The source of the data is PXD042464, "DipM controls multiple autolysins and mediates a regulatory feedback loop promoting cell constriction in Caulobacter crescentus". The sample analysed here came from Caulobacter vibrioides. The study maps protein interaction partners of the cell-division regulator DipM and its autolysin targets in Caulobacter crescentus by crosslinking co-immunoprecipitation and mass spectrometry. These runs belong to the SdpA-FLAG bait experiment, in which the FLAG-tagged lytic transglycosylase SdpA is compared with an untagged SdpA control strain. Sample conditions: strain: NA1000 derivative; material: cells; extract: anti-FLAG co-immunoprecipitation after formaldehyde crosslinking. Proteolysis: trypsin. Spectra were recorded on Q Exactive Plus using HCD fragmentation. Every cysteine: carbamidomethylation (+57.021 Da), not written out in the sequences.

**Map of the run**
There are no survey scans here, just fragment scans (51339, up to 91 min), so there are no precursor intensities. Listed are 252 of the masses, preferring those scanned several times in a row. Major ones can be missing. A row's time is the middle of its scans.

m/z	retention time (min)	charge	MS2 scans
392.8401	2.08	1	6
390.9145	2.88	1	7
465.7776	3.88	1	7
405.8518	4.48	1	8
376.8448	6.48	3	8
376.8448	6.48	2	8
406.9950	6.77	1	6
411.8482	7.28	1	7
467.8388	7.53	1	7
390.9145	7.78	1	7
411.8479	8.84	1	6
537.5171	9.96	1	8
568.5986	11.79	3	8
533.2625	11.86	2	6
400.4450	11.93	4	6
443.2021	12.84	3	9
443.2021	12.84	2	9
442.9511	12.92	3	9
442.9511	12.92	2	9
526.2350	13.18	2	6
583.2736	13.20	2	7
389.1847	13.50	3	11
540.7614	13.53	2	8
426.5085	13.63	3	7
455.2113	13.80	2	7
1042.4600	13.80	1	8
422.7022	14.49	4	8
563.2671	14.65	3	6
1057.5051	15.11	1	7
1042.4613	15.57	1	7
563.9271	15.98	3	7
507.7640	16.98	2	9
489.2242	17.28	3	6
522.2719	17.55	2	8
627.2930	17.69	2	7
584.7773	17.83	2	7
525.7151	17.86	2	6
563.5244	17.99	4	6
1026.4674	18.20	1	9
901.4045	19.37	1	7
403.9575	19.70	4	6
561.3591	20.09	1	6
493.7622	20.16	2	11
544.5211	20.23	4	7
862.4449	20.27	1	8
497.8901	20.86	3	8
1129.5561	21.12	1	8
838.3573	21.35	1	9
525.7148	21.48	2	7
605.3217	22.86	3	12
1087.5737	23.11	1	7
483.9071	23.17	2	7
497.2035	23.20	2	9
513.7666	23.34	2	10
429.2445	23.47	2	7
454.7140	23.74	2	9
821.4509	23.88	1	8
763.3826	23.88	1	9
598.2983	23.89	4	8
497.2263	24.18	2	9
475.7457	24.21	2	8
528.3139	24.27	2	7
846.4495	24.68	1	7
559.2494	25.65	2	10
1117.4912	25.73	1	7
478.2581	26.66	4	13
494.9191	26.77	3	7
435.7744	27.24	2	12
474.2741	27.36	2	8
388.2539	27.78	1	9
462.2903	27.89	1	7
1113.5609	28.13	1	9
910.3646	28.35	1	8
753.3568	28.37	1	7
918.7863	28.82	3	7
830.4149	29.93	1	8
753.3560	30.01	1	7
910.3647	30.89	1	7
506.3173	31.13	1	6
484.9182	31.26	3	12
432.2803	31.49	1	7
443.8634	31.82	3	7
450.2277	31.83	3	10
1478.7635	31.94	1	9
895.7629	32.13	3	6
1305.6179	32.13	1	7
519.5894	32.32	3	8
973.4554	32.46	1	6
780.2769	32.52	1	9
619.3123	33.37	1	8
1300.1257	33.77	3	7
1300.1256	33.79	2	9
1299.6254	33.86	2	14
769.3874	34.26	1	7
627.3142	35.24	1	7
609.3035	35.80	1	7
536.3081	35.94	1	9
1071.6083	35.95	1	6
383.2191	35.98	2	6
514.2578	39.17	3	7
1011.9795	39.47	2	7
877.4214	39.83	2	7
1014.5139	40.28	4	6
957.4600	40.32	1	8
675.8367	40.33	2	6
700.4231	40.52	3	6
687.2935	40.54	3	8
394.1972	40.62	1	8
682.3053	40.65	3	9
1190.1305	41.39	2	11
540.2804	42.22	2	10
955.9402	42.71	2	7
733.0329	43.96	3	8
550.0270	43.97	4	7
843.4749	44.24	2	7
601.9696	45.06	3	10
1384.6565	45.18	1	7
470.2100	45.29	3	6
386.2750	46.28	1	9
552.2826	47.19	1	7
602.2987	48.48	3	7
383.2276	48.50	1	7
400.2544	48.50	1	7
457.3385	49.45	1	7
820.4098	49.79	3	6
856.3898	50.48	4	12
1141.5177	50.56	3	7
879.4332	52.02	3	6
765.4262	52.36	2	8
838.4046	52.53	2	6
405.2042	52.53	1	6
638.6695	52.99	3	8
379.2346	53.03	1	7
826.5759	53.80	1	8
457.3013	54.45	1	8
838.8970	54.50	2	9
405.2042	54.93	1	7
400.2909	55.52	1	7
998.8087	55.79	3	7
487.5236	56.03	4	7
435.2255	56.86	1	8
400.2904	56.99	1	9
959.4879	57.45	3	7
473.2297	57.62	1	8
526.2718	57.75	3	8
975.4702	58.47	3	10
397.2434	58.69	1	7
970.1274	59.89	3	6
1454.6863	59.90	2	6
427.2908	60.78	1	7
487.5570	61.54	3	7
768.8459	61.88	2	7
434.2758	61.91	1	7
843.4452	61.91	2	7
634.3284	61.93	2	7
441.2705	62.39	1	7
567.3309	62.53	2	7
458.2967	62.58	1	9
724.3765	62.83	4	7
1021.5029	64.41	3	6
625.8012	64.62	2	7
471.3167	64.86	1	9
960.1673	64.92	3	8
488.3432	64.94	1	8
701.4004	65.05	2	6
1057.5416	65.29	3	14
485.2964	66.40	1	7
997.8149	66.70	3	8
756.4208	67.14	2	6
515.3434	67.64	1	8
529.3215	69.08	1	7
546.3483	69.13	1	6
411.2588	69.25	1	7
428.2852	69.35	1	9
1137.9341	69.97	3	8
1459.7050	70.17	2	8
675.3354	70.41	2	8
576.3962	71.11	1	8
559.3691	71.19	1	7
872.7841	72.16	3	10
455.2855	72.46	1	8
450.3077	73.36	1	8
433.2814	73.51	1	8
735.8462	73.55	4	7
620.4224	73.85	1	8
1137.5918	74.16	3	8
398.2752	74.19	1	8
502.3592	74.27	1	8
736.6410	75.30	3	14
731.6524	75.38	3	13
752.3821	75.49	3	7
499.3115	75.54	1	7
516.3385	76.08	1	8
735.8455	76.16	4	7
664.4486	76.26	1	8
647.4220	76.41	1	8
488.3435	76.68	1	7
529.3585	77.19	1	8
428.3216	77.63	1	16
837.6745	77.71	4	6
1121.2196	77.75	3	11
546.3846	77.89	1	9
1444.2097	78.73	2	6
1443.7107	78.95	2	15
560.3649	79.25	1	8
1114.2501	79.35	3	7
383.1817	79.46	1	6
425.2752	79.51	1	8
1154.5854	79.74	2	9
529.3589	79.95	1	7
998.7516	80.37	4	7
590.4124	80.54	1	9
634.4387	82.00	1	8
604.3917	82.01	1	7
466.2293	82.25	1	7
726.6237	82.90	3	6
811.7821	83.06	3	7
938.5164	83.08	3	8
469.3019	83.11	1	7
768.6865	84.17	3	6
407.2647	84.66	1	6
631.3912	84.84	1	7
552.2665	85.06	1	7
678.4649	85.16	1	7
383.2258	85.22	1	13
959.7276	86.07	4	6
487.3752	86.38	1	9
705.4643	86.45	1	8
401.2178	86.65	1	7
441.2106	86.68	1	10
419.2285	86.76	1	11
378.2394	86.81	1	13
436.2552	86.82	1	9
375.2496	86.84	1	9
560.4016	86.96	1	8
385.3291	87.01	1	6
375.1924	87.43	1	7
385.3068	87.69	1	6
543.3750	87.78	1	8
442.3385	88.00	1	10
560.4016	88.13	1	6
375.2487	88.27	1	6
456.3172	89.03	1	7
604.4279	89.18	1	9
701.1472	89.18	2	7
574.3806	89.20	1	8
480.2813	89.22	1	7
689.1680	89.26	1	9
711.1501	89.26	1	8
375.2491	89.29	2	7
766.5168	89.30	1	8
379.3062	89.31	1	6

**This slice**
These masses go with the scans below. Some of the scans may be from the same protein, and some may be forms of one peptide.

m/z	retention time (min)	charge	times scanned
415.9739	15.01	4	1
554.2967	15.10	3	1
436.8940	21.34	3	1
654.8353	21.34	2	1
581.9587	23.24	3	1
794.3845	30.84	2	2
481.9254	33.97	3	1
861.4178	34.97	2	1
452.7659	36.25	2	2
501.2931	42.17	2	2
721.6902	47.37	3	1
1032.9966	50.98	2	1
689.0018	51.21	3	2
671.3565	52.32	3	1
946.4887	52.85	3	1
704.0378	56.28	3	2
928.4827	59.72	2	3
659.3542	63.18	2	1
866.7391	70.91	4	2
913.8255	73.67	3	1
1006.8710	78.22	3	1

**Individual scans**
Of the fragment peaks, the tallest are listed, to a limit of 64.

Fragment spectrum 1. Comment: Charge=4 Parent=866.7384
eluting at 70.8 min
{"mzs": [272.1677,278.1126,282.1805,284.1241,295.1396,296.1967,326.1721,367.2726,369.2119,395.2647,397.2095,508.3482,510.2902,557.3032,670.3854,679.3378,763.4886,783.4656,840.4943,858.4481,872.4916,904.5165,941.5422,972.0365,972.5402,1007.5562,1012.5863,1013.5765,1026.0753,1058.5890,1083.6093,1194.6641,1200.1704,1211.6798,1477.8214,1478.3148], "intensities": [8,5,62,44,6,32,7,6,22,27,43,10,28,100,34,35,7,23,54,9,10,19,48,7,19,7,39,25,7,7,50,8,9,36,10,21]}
Peak assignments: 272.1677 y2 | 282.1805 int(PAI) | 284.1241 int(DPA) | 296.1967 int(PVV) | 326.1721 b3 | 369.2119 a4 | 395.2647 int(PVVV) | 397.2095 b4 | 508.3482 int(PVVVL) | 510.2902 b5 | 557.3032 y5 | 670.3854 y6 | 783.4656 y7 | 840.4943 y8 | 941.5422 y9 | 1012.5863 y10 | 1026.0753 y20(2+) | 1083.6093 y11 | 1194.6641 y12-17 | 1211.6798 y12 | 1477.8214 y29(2+) | 1478.3148 y29(2+) iso1
ID: IDPAIPVVVLSTAHPAKFPEAVQAATGLLPSTPR, probability 90%

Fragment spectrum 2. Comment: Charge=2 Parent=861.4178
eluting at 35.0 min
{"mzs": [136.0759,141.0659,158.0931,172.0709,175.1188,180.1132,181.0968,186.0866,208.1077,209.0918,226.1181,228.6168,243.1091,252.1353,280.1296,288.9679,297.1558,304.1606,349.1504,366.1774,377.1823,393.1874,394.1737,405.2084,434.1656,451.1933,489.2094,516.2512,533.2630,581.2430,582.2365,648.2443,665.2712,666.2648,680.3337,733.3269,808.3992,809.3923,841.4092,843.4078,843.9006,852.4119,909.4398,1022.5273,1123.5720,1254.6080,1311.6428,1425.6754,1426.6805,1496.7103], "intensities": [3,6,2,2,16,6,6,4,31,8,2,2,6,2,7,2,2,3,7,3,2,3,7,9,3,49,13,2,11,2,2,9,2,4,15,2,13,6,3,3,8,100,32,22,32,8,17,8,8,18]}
Peak assignments: 158.0931 y1-17 | 172.0709 int(NG) | 175.1188 y1 | 186.0866 int(AN) | 208.1077 b2-18 | 209.0918 b2-17 | 226.1181 b2 | 243.1091 int(ANG) | 280.1296 b3-17 | 297.1558 b3 | 304.1606 y2 | 377.1823 int(TQF) | 393.1874 b4-18 | 394.1737 b4-17 | 405.2084 y3 | 451.1933 b5-17 | 533.2630 y4 | 581.2430 b6-18 | 582.2365 b6-17 | 680.3337 y5 | 808.3992 y6 | 852.4119 prec-18(2+) | 909.4398 y7 | 1022.5273 y8 | 1123.5720 y9 | 1254.6080 y10 | 1311.6428 y11 | 1425.6754 y12 | 1426.6805 y12 iso1 | 1496.7103 y13
ID: QPANGMTLTQFQTER, probability 99%

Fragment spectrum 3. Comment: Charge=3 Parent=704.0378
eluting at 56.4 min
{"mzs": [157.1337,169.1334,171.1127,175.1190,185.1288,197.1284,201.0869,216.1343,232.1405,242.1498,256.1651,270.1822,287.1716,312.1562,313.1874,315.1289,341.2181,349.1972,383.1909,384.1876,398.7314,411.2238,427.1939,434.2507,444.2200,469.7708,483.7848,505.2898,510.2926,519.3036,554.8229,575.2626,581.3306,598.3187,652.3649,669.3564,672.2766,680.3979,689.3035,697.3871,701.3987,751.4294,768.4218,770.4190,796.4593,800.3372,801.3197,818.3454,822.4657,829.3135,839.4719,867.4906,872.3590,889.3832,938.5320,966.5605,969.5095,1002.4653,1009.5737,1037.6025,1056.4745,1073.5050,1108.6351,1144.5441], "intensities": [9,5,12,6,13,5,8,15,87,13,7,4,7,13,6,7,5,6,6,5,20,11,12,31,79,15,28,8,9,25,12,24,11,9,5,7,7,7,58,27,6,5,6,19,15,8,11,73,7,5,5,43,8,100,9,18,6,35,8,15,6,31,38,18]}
Peak assignments: 157.1337 int(AL-28) | 169.1334 int(PV-28) | 171.1127 int(VA) | 175.1190 y1 | 185.1288 int(AL) | 197.1284 int(PV) | 201.0869 int(AE) | 216.1343 b2 | 232.1405 y2 | 242.1498 b5(2+) | 256.1651 int(AAL) | 270.1822 int(VVA) | 287.1716 b3 | 312.1562 int(PVD) | 313.1874 int(AVAA) | 315.1289 int(AEN) | 341.2181 int(VAVA) | 349.1972 b7(2+) | 383.1909 int(APVD) | 398.7314 b8(2+) | 411.2238 int(PVDV) | 427.1939 y4-17 | 434.2507 b9(2+) | 444.2200 y4 | 483.7848 b10(2+) | 510.2926 b11-18(2+) | 519.3036 b11(2+) | 554.8229 b12(2+) | 575.2626 y5 | 581.3306 int(PVDVVA) | 598.3187 b6 | 672.2766 y6-17 | 689.3035 y6 | 697.3871 b7 | 768.4218 b16(2+) | 796.4593 b8 | 800.3372 y7-18 | 801.3197 y7-17 | 818.3454 y7 | 867.4906 b9 | 872.3590 y8-17 | 889.3832 y8 | 966.5605 b10 | 1002.4653 y9 | 1037.6025 b11 | 1056.4745 y10-17 | 1073.5050 y10 | 1108.6351 b12 | 1144.5441 y11
ID: SKAPVDVVAVAALAENMPDGR, probability 99%

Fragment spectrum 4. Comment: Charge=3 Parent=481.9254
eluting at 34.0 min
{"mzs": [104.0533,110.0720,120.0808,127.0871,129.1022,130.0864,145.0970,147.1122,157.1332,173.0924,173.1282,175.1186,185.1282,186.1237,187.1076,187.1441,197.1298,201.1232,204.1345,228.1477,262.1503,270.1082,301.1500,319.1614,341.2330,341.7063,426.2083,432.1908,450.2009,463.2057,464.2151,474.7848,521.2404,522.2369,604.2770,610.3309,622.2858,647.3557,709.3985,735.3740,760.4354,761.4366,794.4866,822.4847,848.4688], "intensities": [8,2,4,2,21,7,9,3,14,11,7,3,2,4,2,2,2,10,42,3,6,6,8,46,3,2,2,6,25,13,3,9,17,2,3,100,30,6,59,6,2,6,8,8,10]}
Peak assignments: 104.0533 imm. M | 129.1022 y1-18 | 130.0864 y1-17 | 145.0970 int(TA-28) | 147.1122 y1 | 157.1332 a2 | 173.0924 int(TA) | 185.1282 b2 | 186.1237 y2-18 | 187.1076 y2-17 | 204.1345 y2 | 270.1082 int(PGD) | 301.1500 y3-18 | 319.1614 y3 | 341.2330 b3 | 426.2083 int(RPGD) | 432.1908 y4-18 | 450.2009 y4 | 521.2404 y5 | 604.2770 y6-18 | 610.3309 b6 | 622.2858 y6 | 709.3985 b7 | 735.3740 y7 | 794.4866 a8 | 822.4847 b8
ID: AIRPGDVLTAMN(deam)GK, probability 99%

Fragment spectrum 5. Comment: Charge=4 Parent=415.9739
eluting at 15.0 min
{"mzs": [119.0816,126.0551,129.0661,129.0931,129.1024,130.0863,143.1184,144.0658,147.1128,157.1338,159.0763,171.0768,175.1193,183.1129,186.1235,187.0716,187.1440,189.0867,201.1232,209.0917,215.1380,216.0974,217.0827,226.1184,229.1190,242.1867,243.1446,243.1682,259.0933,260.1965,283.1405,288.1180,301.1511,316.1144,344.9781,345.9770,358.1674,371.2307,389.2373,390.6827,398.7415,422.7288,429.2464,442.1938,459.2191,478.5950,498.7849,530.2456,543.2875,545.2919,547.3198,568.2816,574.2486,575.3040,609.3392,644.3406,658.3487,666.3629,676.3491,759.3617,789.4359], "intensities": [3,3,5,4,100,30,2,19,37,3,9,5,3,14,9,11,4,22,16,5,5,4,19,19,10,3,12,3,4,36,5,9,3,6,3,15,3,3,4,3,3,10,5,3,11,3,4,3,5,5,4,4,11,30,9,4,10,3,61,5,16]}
Peak assignments: 129.1024 y1-18 | 130.0863 y1-17 | 147.1128 y1 | 159.0763 int(TG) | 186.1235 int(GK) | 187.0716 int(GE) | 187.1440 int(IT-28) | 189.0867 int(DT-28) | 201.1232 a2 | 215.1380 int(IT) | 216.0974 int(TN) | 217.0827 int(DT) | 229.1190 b2 | 242.1867 y2-18 | 243.1446 int(NK) | 243.1682 y2-17 | 259.0933 int(EE) | 260.1965 y2 | 288.1180 int(TGE) | 301.1511 int(KDG) | 316.1144 int(GEE) | 371.2307 y3-18 | 389.2373 y3 | 429.2464 int(KDGK) | 459.2191 int(DTNK) | 545.2919 y10(2+) | 575.3040 y5 | 609.3392 y11(2+) | 666.3629 y12(2+) | 676.3491 y6 | 789.4359 y7
ID: LDTNKDGKITGEELK, probability 99%

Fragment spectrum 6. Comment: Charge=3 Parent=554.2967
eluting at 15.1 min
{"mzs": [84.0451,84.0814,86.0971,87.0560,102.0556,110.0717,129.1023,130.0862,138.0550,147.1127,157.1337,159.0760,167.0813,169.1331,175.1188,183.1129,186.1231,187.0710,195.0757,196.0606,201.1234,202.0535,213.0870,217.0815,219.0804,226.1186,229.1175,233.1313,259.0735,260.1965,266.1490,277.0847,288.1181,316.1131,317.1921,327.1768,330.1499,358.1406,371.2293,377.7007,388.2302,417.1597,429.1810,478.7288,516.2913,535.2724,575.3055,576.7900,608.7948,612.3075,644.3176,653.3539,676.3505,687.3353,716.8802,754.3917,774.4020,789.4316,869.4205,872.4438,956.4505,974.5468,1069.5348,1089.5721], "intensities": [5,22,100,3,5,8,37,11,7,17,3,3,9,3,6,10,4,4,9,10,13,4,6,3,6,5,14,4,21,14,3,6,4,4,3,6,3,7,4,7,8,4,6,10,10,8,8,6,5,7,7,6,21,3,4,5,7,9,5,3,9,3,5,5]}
Same neutral mass as scan 5, in a different charge state and at about the same time. Recurring here: that scan's b2, y1, y2, y5, y6 and y7.
Peak assignments: 84.0451 imm. E-18 | 84.0814 imm. K-17 | 86.0971 imm. L/I | 87.0560 imm. N | 102.0556 imm. E | 129.1023 y1-18 | 130.0862 y1-17 | 147.1127 y1 | 159.0760 int(TG) | 186.1231 int(GK) | 187.0710 int(GE) | 201.1234 a2 | 217.0815 int(DT) | 229.1175 b2 | 260.1965 y2 | 288.1181 int(TGE) | 316.1131 int(GEE) | 371.2293 y3-18 | 417.1597 int(TGEE) | 535.2724 b10-17(2+) | 575.3055 y5 | 676.3505 y6 | 687.3353 b6 | 716.8802 y13(2+) | 774.4020 y14(2+) | 789.4316 y7 | 872.4438 b8 | 974.5468 y9 | 1069.5348 b10-17 | 1089.5721 y10
ID: LDTNKDGKITGEELK, probability 99%
Apparently also in the isolation window: EM(ox)VAM(ox)LSDTHQAAAR (3+, m/z 554.92): 175.1188 y1 | 277.0847 b2 | 317.1921 y3 | 388.2302 y4 | 516.2913 y5 | 754.3917 y7 | 869.4205 y8 | 956.4505 y9

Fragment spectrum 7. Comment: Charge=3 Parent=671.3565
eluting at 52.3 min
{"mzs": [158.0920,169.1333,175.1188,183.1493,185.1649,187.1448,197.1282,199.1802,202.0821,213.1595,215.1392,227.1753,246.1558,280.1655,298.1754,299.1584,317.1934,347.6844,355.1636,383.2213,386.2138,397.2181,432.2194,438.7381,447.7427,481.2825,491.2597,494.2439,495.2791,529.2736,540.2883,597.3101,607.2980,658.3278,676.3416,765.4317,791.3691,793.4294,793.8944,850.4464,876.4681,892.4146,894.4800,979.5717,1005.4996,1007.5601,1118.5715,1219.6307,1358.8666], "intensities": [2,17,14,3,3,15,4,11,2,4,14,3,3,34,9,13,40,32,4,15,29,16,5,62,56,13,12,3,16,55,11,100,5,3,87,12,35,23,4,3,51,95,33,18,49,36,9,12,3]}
Peak assignments: 158.0920 b3(2+) | 169.1333 int(PV-28) | 175.1188 y1 | 187.1448 int(TL-28) | 197.1282 int(PV) | 199.1802 int(LI-28) | 215.1392 int(TL) | 227.1753 int(LI) | 246.1558 y2 | 280.1655 int(PVT-18) | 298.1754 int(PVT) | 299.1584 b7(2+) | 317.1934 y3 | 347.6844 b8(2+) | 355.1636 int(PDAA) | 386.2138 b4 | 397.2181 b9(2+) | 432.2194 y4 | 438.7381 b10-18(2+) | 447.7427 b10(2+) | 494.2439 y9-18(2+) | 495.2791 b11-18(2+) | 529.2736 y5 | 540.2883 b6 | 597.3101 b7 | 658.3278 y6-18 | 676.3416 y6 | 765.4317 a9 | 791.3691 y7 | 793.4294 b9 | 876.4681 b10-18 | 892.4146 y8 | 894.4800 b10 | 979.5717 a11 | 1005.4996 y9 | 1007.5601 b11 | 1219.6307 y11
ID: RSAAPGGPVTLITDFPDAAR, probability 99%

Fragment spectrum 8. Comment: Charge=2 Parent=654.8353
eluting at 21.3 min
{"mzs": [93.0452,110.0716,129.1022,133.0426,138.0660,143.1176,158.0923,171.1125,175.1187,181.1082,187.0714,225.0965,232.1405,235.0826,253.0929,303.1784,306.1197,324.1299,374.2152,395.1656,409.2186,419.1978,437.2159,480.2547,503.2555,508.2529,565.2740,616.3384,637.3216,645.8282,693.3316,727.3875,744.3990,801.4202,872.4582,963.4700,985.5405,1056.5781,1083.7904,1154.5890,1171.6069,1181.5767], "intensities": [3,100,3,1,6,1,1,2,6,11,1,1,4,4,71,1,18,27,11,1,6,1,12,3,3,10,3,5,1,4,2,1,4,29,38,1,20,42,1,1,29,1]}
Peak assignments: 110.0716 imm. H | 158.0923 y1-17 | 175.1187 y1 | 187.0714 int(DA) | 225.0965 a2 | 232.1405 y2 | 235.0826 b2-18 | 253.0929 b2 | 303.1784 y3 | 306.1197 b3-18 | 324.1299 b3 | 374.2152 y4 | 409.2186 a4 | 437.2159 b4 | 480.2547 a5 | 503.2555 y5 | 508.2529 b5 | 565.2740 b6 | 616.3384 y6 | 645.8282 prec-18(2+) | 693.3316 b7 | 744.3990 y7 | 801.4202 y8 | 872.4582 y9 | 985.5405 y10 | 1056.5781 y11 | 1154.5890 y12-17 | 1171.6069 y12
ID: HDALAGQLEAAGR, probability 99%

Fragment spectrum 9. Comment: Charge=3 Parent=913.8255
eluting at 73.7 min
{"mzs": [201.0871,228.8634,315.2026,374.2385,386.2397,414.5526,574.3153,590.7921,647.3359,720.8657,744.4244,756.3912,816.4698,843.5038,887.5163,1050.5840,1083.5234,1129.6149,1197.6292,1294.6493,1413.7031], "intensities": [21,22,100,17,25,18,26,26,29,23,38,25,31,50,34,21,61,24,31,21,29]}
Peak assignments: 315.2026 y3 | 386.2397 y4 | 574.3153 y6 | 590.7921 b11(2+) | 647.3359 b12(2+) | 720.8657 b13(2+) | 744.4244 y8 | 756.3912 b14(2+) | 843.5038 y9 | 1083.5234 b10 | 1129.6149 y12
ID: DQSPAKLDDLPLFAVSQAVAVTSAPAK, probability 90%

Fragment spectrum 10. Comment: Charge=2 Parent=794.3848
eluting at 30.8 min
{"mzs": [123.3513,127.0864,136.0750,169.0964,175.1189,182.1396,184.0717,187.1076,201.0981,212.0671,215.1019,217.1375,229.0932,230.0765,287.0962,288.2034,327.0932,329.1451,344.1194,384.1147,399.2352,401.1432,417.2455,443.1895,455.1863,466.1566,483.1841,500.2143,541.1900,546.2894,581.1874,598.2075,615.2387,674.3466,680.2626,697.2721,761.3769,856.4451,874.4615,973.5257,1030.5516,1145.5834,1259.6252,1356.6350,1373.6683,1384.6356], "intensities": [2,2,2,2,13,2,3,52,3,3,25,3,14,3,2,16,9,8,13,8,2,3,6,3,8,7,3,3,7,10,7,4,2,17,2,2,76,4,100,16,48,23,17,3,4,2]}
Peak assignments: 175.1189 y1 | 187.1076 a2 | 201.0981 int(NN-28) | 215.1019 b2 | 229.0932 int(NN) | 230.0765 int(ND) | 287.0962 int(NDG) | 288.2034 y2 | 329.1451 b3 | 344.1194 int(NND) | 399.2352 y3-18 | 401.1432 int(NNDG) | 417.2455 y3 | 443.1895 b4 | 541.1900 b5-17 | 546.2894 y4 | 598.2075 b6-17 | 615.2387 b6 | 674.3466 y5 | 697.2721 b7-17 | 761.3769 y6 | 856.4451 y7-18 | 874.4615 y7 | 973.5257 y8 | 1030.5516 y9 | 1145.5834 y10 | 1259.6252 y11 | 1356.6350 y12-17 | 1373.6683 y12
ID: DVNNDGVLSQEELR, probability 99%

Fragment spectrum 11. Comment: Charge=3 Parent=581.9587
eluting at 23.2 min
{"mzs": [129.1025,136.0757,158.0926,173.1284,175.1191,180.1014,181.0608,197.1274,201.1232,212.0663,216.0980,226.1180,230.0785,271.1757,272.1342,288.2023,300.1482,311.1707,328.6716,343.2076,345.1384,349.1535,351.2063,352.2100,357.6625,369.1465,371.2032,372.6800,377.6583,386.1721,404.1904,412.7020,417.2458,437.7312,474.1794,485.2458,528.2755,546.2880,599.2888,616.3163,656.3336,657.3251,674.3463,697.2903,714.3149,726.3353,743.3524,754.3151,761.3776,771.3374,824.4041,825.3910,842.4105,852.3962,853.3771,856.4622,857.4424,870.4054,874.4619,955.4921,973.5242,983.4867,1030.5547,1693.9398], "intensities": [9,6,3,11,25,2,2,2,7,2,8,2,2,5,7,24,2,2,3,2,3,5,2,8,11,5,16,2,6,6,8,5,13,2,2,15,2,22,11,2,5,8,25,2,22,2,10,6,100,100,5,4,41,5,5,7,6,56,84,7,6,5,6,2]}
Against scan 10, this peptide measures about 156.10 Da heavier. Shared peaks include that scan's y2, y3, y4, y5, y6, y7, y8 and y9. Shifted by that mass: scan 10's b2 to 371.2032 (b3 here), b3 to 485.2458 (b4 here), b4 to 599.2888 (b5 here), b6 to 771.3374 (b7 here).
Peak assignments: 158.0926 y1-17 | 173.1284 int(LS-28) | 175.1191 y1 | 201.1232 int(LS) | 216.0980 int(SQ) | 230.0785 int(ND) | 271.1757 y2-17 | 272.1342 b2 | 288.2023 y2 | 300.1482 b5(2+) | 328.6716 y5-18(2+) | 343.2076 a3 | 345.1384 int(SQE) | 357.6625 b6(2+) | 371.2032 b3 | 372.6800 y6-17(2+) | 377.6583 b7-17(2+) | 386.1721 b7(2+) | 417.2458 y3 | 437.7312 y7(2+) | 474.1794 int(SQEE) | 485.2458 b4 | 528.2755 y4-18 | 546.2880 y4 | 599.2888 b5 | 656.3336 y5-18 | 657.3251 y5-17 | 674.3463 y5 | 697.2903 b6-17 | 714.3149 b6 | 754.3151 b7-17 | 761.3776 y6 | 771.3374 b7 | 842.4105 a8 | 852.3962 b8-18 | 853.3771 b8-17 | 857.4424 y7-17 | 870.4054 b8 | 874.4619 y7 | 955.4921 a9 | 973.5242 y8 | 983.4867 b9 | 1030.5547 y9
ID: RDVNNDGVLSQEELR, probability 99%

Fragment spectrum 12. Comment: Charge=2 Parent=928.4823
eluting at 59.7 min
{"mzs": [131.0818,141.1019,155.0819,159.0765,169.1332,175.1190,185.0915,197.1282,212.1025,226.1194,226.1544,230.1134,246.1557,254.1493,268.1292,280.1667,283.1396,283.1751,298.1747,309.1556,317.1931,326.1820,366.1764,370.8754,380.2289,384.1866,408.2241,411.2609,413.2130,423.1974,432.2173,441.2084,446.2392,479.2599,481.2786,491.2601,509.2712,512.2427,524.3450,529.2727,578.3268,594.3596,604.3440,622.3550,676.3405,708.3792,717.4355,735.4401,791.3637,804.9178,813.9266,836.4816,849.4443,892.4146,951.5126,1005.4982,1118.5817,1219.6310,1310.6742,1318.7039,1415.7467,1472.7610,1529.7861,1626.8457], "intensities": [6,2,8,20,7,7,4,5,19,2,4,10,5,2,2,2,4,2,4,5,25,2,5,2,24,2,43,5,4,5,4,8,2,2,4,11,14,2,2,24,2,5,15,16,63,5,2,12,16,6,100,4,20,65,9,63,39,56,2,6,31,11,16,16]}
Compared with scan 7, this peptide measures about 156.10 Da lighter. Shared peaks include that scan's y3, y4, y5, y6, y7, y8, y9 and y11. Shifted by that mass: that scan's b4 to 230.1134 (b3 here), b6 to 384.1866 (b5 here), b7 to 441.2084 (b6 here).
Peak assignments: 131.0818 a2 | 155.0819 int(PG) | 159.0765 b2 | 169.1332 int(PV-28) | 175.1190 y1 | 197.1282 int(PV) | 212.1025 b3-18 | 226.1194 int(APG) | 230.1134 b3 | 246.1557 y2 | 254.1493 int(GPV) | 280.1667 int(PVT-18) | 283.1396 int(APGG) | 298.1747 int(PVT) | 309.1556 b4-18 | 317.1931 y3 | 366.1764 b5-18 | 384.1866 b5 | 408.2241 int(PGGPV) | 411.2609 int(PVTL) | 413.2130 a6 | 423.1974 b6-18 | 432.2173 y4 | 441.2084 b6 | 509.2712 int(PGGPVT) | 512.2427 y5-17 | 524.3450 int(PVTLI) | 529.2727 y5 | 676.3405 y6 | 708.3792 y13(2+) | 791.3637 y7 | 804.9178 y16-18(2+) | 813.9266 y16(2+) | 849.4443 y17(2+) | 892.4146 y8 | 1005.4982 y9 | 1118.5817 y10 | 1219.6310 y11 | 1318.7039 y12 | 1415.7467 y13 | 1472.7610 y14 | 1529.7861 y15 | 1626.8457 y16
ID: SAAPGGPVTLITDFPDAAR, probability 99%

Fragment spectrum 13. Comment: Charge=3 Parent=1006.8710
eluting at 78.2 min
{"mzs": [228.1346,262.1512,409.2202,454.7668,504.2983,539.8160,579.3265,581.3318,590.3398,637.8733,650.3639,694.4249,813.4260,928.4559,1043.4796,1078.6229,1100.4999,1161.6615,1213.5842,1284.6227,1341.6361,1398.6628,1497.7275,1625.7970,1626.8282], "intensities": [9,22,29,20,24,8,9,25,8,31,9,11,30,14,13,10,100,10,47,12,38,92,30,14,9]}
Peak assignments: 228.1346 b2 | 262.1512 y2 | 409.2202 y3 | 454.7668 b9(2+) | 504.2983 b10(2+) | 539.8160 b11(2+) | 579.3265 y5 | 581.3318 b12-18(2+) | 590.3398 b12(2+) | 637.8733 b13-18(2+) | 650.3639 y6 | 694.4249 b7 | 813.4260 y7 | 928.4559 y8 | 1043.4796 y9 | 1078.6229 b11 | 1100.4999 y10 | 1161.6615 b12-18 | 1213.5842 y11 | 1284.6227 y12 | 1341.6361 y13 | 1398.6628 y14 | 1497.7275 y15 | 1625.7970 y17
ID: NLKPAAVVDVATLTGAVGGALGDDYAGLFSR, probability 99%

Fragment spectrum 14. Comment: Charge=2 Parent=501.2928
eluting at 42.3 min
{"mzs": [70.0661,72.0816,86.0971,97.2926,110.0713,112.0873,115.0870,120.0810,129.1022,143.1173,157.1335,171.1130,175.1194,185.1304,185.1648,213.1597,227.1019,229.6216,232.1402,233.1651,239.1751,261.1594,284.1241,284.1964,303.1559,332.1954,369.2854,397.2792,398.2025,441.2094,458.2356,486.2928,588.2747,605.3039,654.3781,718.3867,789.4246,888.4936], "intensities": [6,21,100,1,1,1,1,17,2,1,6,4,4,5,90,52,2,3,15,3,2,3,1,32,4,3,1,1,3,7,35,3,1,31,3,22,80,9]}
Peak assignments: 70.0661 imm. P | 72.0816 imm. V | 86.0971 imm. L/I | 112.0873 imm. R-17 | 120.0810 imm. F | 143.1173 int(VA-28) | 157.1335 int(AL-28) | 171.1130 int(VA) | 175.1194 y1 | 185.1304 int(AL) | 185.1648 a2 | 213.1597 b2 | 227.1019 int(PE) | 229.6216 y4(2+) | 232.1402 y2 | 233.1651 int(LF-28) | 261.1594 int(LF) | 284.1241 int(PEG) | 284.1964 b3 | 303.1559 y5(2+) | 332.1954 int(ALF) | 369.2854 a4 | 397.2792 b4 | 441.2094 y4-17 | 458.2356 y4 | 588.2747 y5-17 | 605.3039 y5 | 718.3867 y6 | 789.4246 y7 | 888.4936 y8
ID: IVALFPEGR, probability 99%

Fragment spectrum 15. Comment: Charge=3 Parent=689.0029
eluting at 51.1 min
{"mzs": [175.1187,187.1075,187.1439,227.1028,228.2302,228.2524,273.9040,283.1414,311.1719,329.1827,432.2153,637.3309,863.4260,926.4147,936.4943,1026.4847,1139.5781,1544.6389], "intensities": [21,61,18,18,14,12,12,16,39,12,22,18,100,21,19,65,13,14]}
Peak assignments: 175.1187 y1 | 187.1075 a2 | 227.1028 int(EP) | 283.1414 int(PAN) | 432.2153 y7(2+) | 637.3309 y5 | 863.4260 y7 | 926.4147 b9 | 1026.4847 y8 | 1139.5781 y9
ID: DVSNEPANVIYPETFVDR, probability 90%

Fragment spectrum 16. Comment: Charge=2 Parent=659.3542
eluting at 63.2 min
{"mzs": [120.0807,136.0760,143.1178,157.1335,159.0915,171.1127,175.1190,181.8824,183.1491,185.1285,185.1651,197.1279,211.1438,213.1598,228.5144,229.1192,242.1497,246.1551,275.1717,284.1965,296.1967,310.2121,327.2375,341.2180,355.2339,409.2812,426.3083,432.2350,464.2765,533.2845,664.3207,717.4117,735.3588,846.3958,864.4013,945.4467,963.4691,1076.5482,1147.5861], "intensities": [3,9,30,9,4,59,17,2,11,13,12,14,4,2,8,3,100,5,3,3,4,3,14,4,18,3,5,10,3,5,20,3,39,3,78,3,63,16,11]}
Peak assignments: 143.1178 a2 | 157.1335 int(LA-28) | 159.0915 imm. W | 171.1127 b2 | 175.1190 y1 | 185.1285 int(LA) | 185.1651 int(LV-28) | 213.1598 int(LV) | 229.1192 int(VE) | 242.1497 b3 | 246.1551 y2 | 284.1965 int(ALV) | 327.2375 a4 | 355.2339 b4 | 432.2350 y3 | 533.2845 y4 | 664.3207 y5 | 735.3588 y6 | 846.3958 y7-18 | 864.4013 y7 | 963.4691 y8 | 1076.5482 y9 | 1147.5861 y10
ID: GLALVEAMTWAR, probability 99%

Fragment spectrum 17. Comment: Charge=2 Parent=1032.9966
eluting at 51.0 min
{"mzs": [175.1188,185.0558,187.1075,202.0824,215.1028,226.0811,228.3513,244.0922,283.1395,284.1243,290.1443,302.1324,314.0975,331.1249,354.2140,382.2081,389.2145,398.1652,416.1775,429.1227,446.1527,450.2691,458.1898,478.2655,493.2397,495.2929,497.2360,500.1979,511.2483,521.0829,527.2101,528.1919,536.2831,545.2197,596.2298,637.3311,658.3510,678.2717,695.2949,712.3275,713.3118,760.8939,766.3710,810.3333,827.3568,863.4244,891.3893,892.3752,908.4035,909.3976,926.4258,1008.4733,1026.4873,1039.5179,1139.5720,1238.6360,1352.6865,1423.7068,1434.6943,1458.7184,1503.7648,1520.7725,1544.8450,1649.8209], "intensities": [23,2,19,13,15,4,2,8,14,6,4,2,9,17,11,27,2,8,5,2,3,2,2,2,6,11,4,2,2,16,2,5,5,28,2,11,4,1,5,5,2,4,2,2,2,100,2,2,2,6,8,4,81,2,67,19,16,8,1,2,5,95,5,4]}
Same neutral mass as scan 15, in a different charge state and at about the same time. The peaks in common include scan 15's b9, y1, y5, y7, y8 and y9.
Peak assignments: 175.1188 y1 | 187.1075 a2 | 202.0824 int(SN) | 215.1028 b2 | 226.0811 int(NE-18) | 244.0922 int(NE) | 283.1395 int(PAN) | 284.1243 b3-18 | 290.1443 y2 | 302.1324 b3 | 331.1249 int(SNE) | 382.2081 int(PANV) | 389.2145 y3 | 398.1652 b4-18 | 416.1775 b4 | 495.2929 int(PANVI) | 527.2101 b5-18 | 528.1919 b5-17 | 536.2831 y4 | 545.2197 b5 | 637.3311 y5 | 658.3510 int(PANVIY) | 695.2949 b7-18 | 713.3118 b7 | 760.8939 y13(2+) | 766.3710 y6 | 810.3333 b8-17 | 827.3568 b8 | 863.4244 y7 | 908.4035 b9-18 | 909.3976 b9-17 | 926.4258 b9 | 1008.4733 y8-18 | 1026.4873 y8 | 1139.5720 y9 | 1238.6360 y10 | 1352.6865 y11 | 1423.7068 y12 | 1520.7725 y13 | 1649.8209 y14
ID: DVSNEPANVIYPETFVDR, probability 99%

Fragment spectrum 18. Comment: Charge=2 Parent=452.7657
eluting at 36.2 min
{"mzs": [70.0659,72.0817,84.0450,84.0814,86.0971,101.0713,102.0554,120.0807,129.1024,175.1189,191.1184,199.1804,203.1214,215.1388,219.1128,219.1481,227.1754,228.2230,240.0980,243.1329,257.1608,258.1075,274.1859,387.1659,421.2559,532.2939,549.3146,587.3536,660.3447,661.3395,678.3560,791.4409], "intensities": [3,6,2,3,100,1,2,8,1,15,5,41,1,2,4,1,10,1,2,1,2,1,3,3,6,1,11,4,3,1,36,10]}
Peak assignments: 72.0817 imm. V | 84.0450 imm. E-18 | 86.0971 imm. L/I | 101.0713 imm. Q | 102.0554 imm. E | 120.0807 imm. F | 175.1189 y1 | 199.1804 a2 | 215.1388 int(LE-28) | 227.1754 b2 | 240.0980 int(EQ-18) | 243.1329 int(LE) | 257.1608 y2-17 | 258.1075 int(EQ) | 274.1859 y2 | 421.2559 y3 | 549.3146 y4 | 660.3447 y5-18 | 678.3560 y5 | 791.4409 y6
ID: LLEQFVR, probability 99%

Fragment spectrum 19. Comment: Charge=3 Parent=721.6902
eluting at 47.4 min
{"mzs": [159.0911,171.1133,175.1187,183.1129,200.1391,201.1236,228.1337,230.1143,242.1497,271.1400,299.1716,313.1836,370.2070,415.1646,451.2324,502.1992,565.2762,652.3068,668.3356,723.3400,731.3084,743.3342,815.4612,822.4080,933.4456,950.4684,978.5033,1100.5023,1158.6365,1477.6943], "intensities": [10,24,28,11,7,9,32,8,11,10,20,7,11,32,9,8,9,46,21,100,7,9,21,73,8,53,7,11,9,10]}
Peak assignments: 171.1133 int(AV) | 175.1187 y1 | 200.1391 a3 | 228.1337 b3 | 230.1143 int(TQ) | 242.1497 int(IQ) | 299.1716 b4 | 370.2070 b5 | 415.1646 int(PAMD) | 451.2324 y3 | 565.2762 y4 | 652.3068 y5 | 668.3356 b8-18 | 723.3400 y6 | 822.4080 y7 | 933.4456 y8-17 | 950.4684 y8 | 1100.5023 b12 | 1477.6943 y13
ID: GAVAATQSPAMDIQVASNFER, probability 99%

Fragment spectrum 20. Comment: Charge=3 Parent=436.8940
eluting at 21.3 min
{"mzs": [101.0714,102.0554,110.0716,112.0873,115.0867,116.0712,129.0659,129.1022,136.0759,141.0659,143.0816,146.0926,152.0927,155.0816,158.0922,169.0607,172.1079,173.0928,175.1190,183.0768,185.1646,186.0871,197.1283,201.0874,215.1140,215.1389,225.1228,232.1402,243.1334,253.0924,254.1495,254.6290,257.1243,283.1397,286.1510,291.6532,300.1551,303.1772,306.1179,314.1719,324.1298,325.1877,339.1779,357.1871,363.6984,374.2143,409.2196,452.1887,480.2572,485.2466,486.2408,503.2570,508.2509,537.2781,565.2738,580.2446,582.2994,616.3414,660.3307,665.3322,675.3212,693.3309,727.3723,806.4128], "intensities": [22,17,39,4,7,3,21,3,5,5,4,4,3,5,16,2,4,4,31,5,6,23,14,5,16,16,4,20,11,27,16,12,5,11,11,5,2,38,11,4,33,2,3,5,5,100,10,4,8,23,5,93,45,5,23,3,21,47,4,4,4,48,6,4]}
The same neutral mass as scan 8, in a different charge state and at about the same time. Recurring here: that scan's b6, b7, y1, y2, y3, y4, y5 and y6.
Peak assignments: 101.0714 imm. Q | 102.0554 imm. E | 110.0716 imm. H | 112.0873 imm. R-17 | 115.0867 int(AA-28) | 129.0659 int(AG) | 143.0816 int(AA) | 152.0927 y3(2+) | 158.0922 y1-17 | 173.0928 int(EA-28) | 175.1190 y1 | 183.0768 int(EA-18) | 186.0871 int(GQ) | 201.0874 int(EA) | 215.1140 y2-17 | 215.1389 int(LE-28) | 225.1228 int(LE-18) | 232.1402 y2 | 243.1334 int(LE) | 253.0924 b2 | 254.6290 b5(2+) | 257.1243 int(AGQ) | 283.1397 b6(2+) | 286.1510 y3-17 | 300.1551 int(DAL) | 303.1772 y3 | 306.1179 b3-18 | 314.1719 int(LEA) | 324.1298 b3 | 357.1871 y4-17 | 363.6984 y7-18(2+) | 374.2143 y4 | 480.2572 a5 | 485.2466 y5-18 | 503.2570 y5 | 508.2509 b5 | 537.2781 a6 | 565.2738 b6 | 616.3414 y6 | 665.3322 a7 | 675.3212 b7-18 | 693.3309 b7 | 727.3723 y7-17 | 806.4128 b8
ID: HDALAGQLEAAGR, probability 99%

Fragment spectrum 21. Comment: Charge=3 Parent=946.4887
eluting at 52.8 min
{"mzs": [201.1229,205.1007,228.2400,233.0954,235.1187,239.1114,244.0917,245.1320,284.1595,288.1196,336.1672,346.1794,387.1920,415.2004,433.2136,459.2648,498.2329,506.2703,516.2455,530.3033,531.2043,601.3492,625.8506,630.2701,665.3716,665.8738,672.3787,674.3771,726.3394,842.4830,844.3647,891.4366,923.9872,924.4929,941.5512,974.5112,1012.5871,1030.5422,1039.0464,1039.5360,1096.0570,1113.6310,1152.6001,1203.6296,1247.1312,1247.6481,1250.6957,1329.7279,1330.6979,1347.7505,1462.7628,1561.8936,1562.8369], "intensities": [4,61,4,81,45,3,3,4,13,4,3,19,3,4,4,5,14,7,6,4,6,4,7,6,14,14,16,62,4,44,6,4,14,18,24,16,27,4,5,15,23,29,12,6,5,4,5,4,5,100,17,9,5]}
Peak assignments: 201.1229 int(LS) | 205.1007 a2 | 233.0954 b2 | 235.1187 int(PH) | 239.1114 int(HT) | 244.0917 int(NE) | 245.1320 int(ML) | 288.1196 int(ETG) | 336.1672 int(PHT) | 346.1794 b3 | 415.2004 b4-18 | 433.2136 b4 | 459.2648 y4 | 506.2703 int(PHTAV) | 516.2455 b5-18 | 530.3033 y5 | 625.8506 y13(2+) | 665.3716 y14-18(2+) | 665.8738 y14-18(2+) iso1 | 672.3787 y7 | 674.3771 y14(2+) | 842.4830 y9 | 923.9872 y19(2+) | 924.4929 y19(2+) iso1 | 941.5512 y10 | 974.5112 y20(2+) | 1012.5871 y11 | 1096.0570 y22(2+) | 1113.6310 y12 | 1152.6001 y23(2+) | 1250.6957 y13 | 1329.7279 y14-18 | 1347.7505 y14 | 1462.7628 y15
ID: TMLSTLNETGEVVDPHTAVGLAAAQGVR, probability 99%

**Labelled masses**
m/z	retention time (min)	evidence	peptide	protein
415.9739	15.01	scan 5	LDTNKDGKITGEELK	EF hand domain protein (A0A0H3CBK9)
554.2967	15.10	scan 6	LDTNKDGKITGEELK	EF hand domain protein (A0A0H3CBK9)
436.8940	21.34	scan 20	HDALAGQLEAAGR	pepA
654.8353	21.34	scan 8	HDALAGQLEAAGR	pepA
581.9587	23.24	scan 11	RDVNNDGVLSQEELR	EF hand domain protein (A0A0H3CBK9)
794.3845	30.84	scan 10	DVNNDGVLSQEELR	EF hand domain protein (A0A0H3CBK9)
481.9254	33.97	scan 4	AIRPGDVLTAMN(deam)GK	pepA
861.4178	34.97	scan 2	QPANGMTLTQFQTER	EF hand domain protein (A0A0H3CBK9)
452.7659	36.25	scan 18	LLEQFVR	pepA
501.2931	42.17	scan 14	IVALFPEGR	Threonine synthase (A0A0H3CCG0)
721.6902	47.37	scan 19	GAVAATQSPAMDIQVASNFER	Threonine synthase (A0A0H3CCG0)
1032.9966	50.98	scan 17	DVSNEPANVIYPETFVDR	pepA
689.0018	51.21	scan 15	DVSNEPANVIYPETFVDR	pepA
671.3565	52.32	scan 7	RSAAPGGPVTLITDFPDAAR	pepA
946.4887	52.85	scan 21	TMLSTLNETGEVVDPHTAVGLAAAQGVR	Threonine synthase (A0A0H3CCG0)
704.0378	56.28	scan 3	SKAPVDVVAVAALAENMPDGR	pepA
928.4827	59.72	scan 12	SAAPGGPVTLITDFPDAAR	pepA
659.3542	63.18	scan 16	GLALVEAMTWAR	pepA
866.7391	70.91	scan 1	IDPAIPVVVLSTAHPAKFPEAVQAATGLLPSTPR	Threonine synthase (A0A0H3CCG0)
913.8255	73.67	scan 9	DQSPAKLDDLPLFAVSQAVAVTSAPAK	mutS
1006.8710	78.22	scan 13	NLKPAAVVDVATLTGAVGGALGDDYAGLFSR	pepA

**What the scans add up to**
- Scans 1, 14, 19 and 21: 4 peptides of Threonine synthase (CCNA_03510, A0A0H3CCG0). These scans cover residues 160-168, 298-318 and 371-432 of its 465 residues.
- Scans 2, 5, 6, 10 and 11: 4 peptides of EF hand domain protein (CCNA_02838, A0A0H3CBK9). These scans cover residues 22-36, 44-58 and 109-123 of its 133 residues.
- Scans 3, 4, 7, 8, 12, 13, 15, 16, 17, 18 and 20: 9 peptides of Probable cytosol aminopeptidase (pepA, A0A0H3C759). These scans cover residues 176-195, 202-231, 334-368, 393-436 and 517-523 of its 537 residues.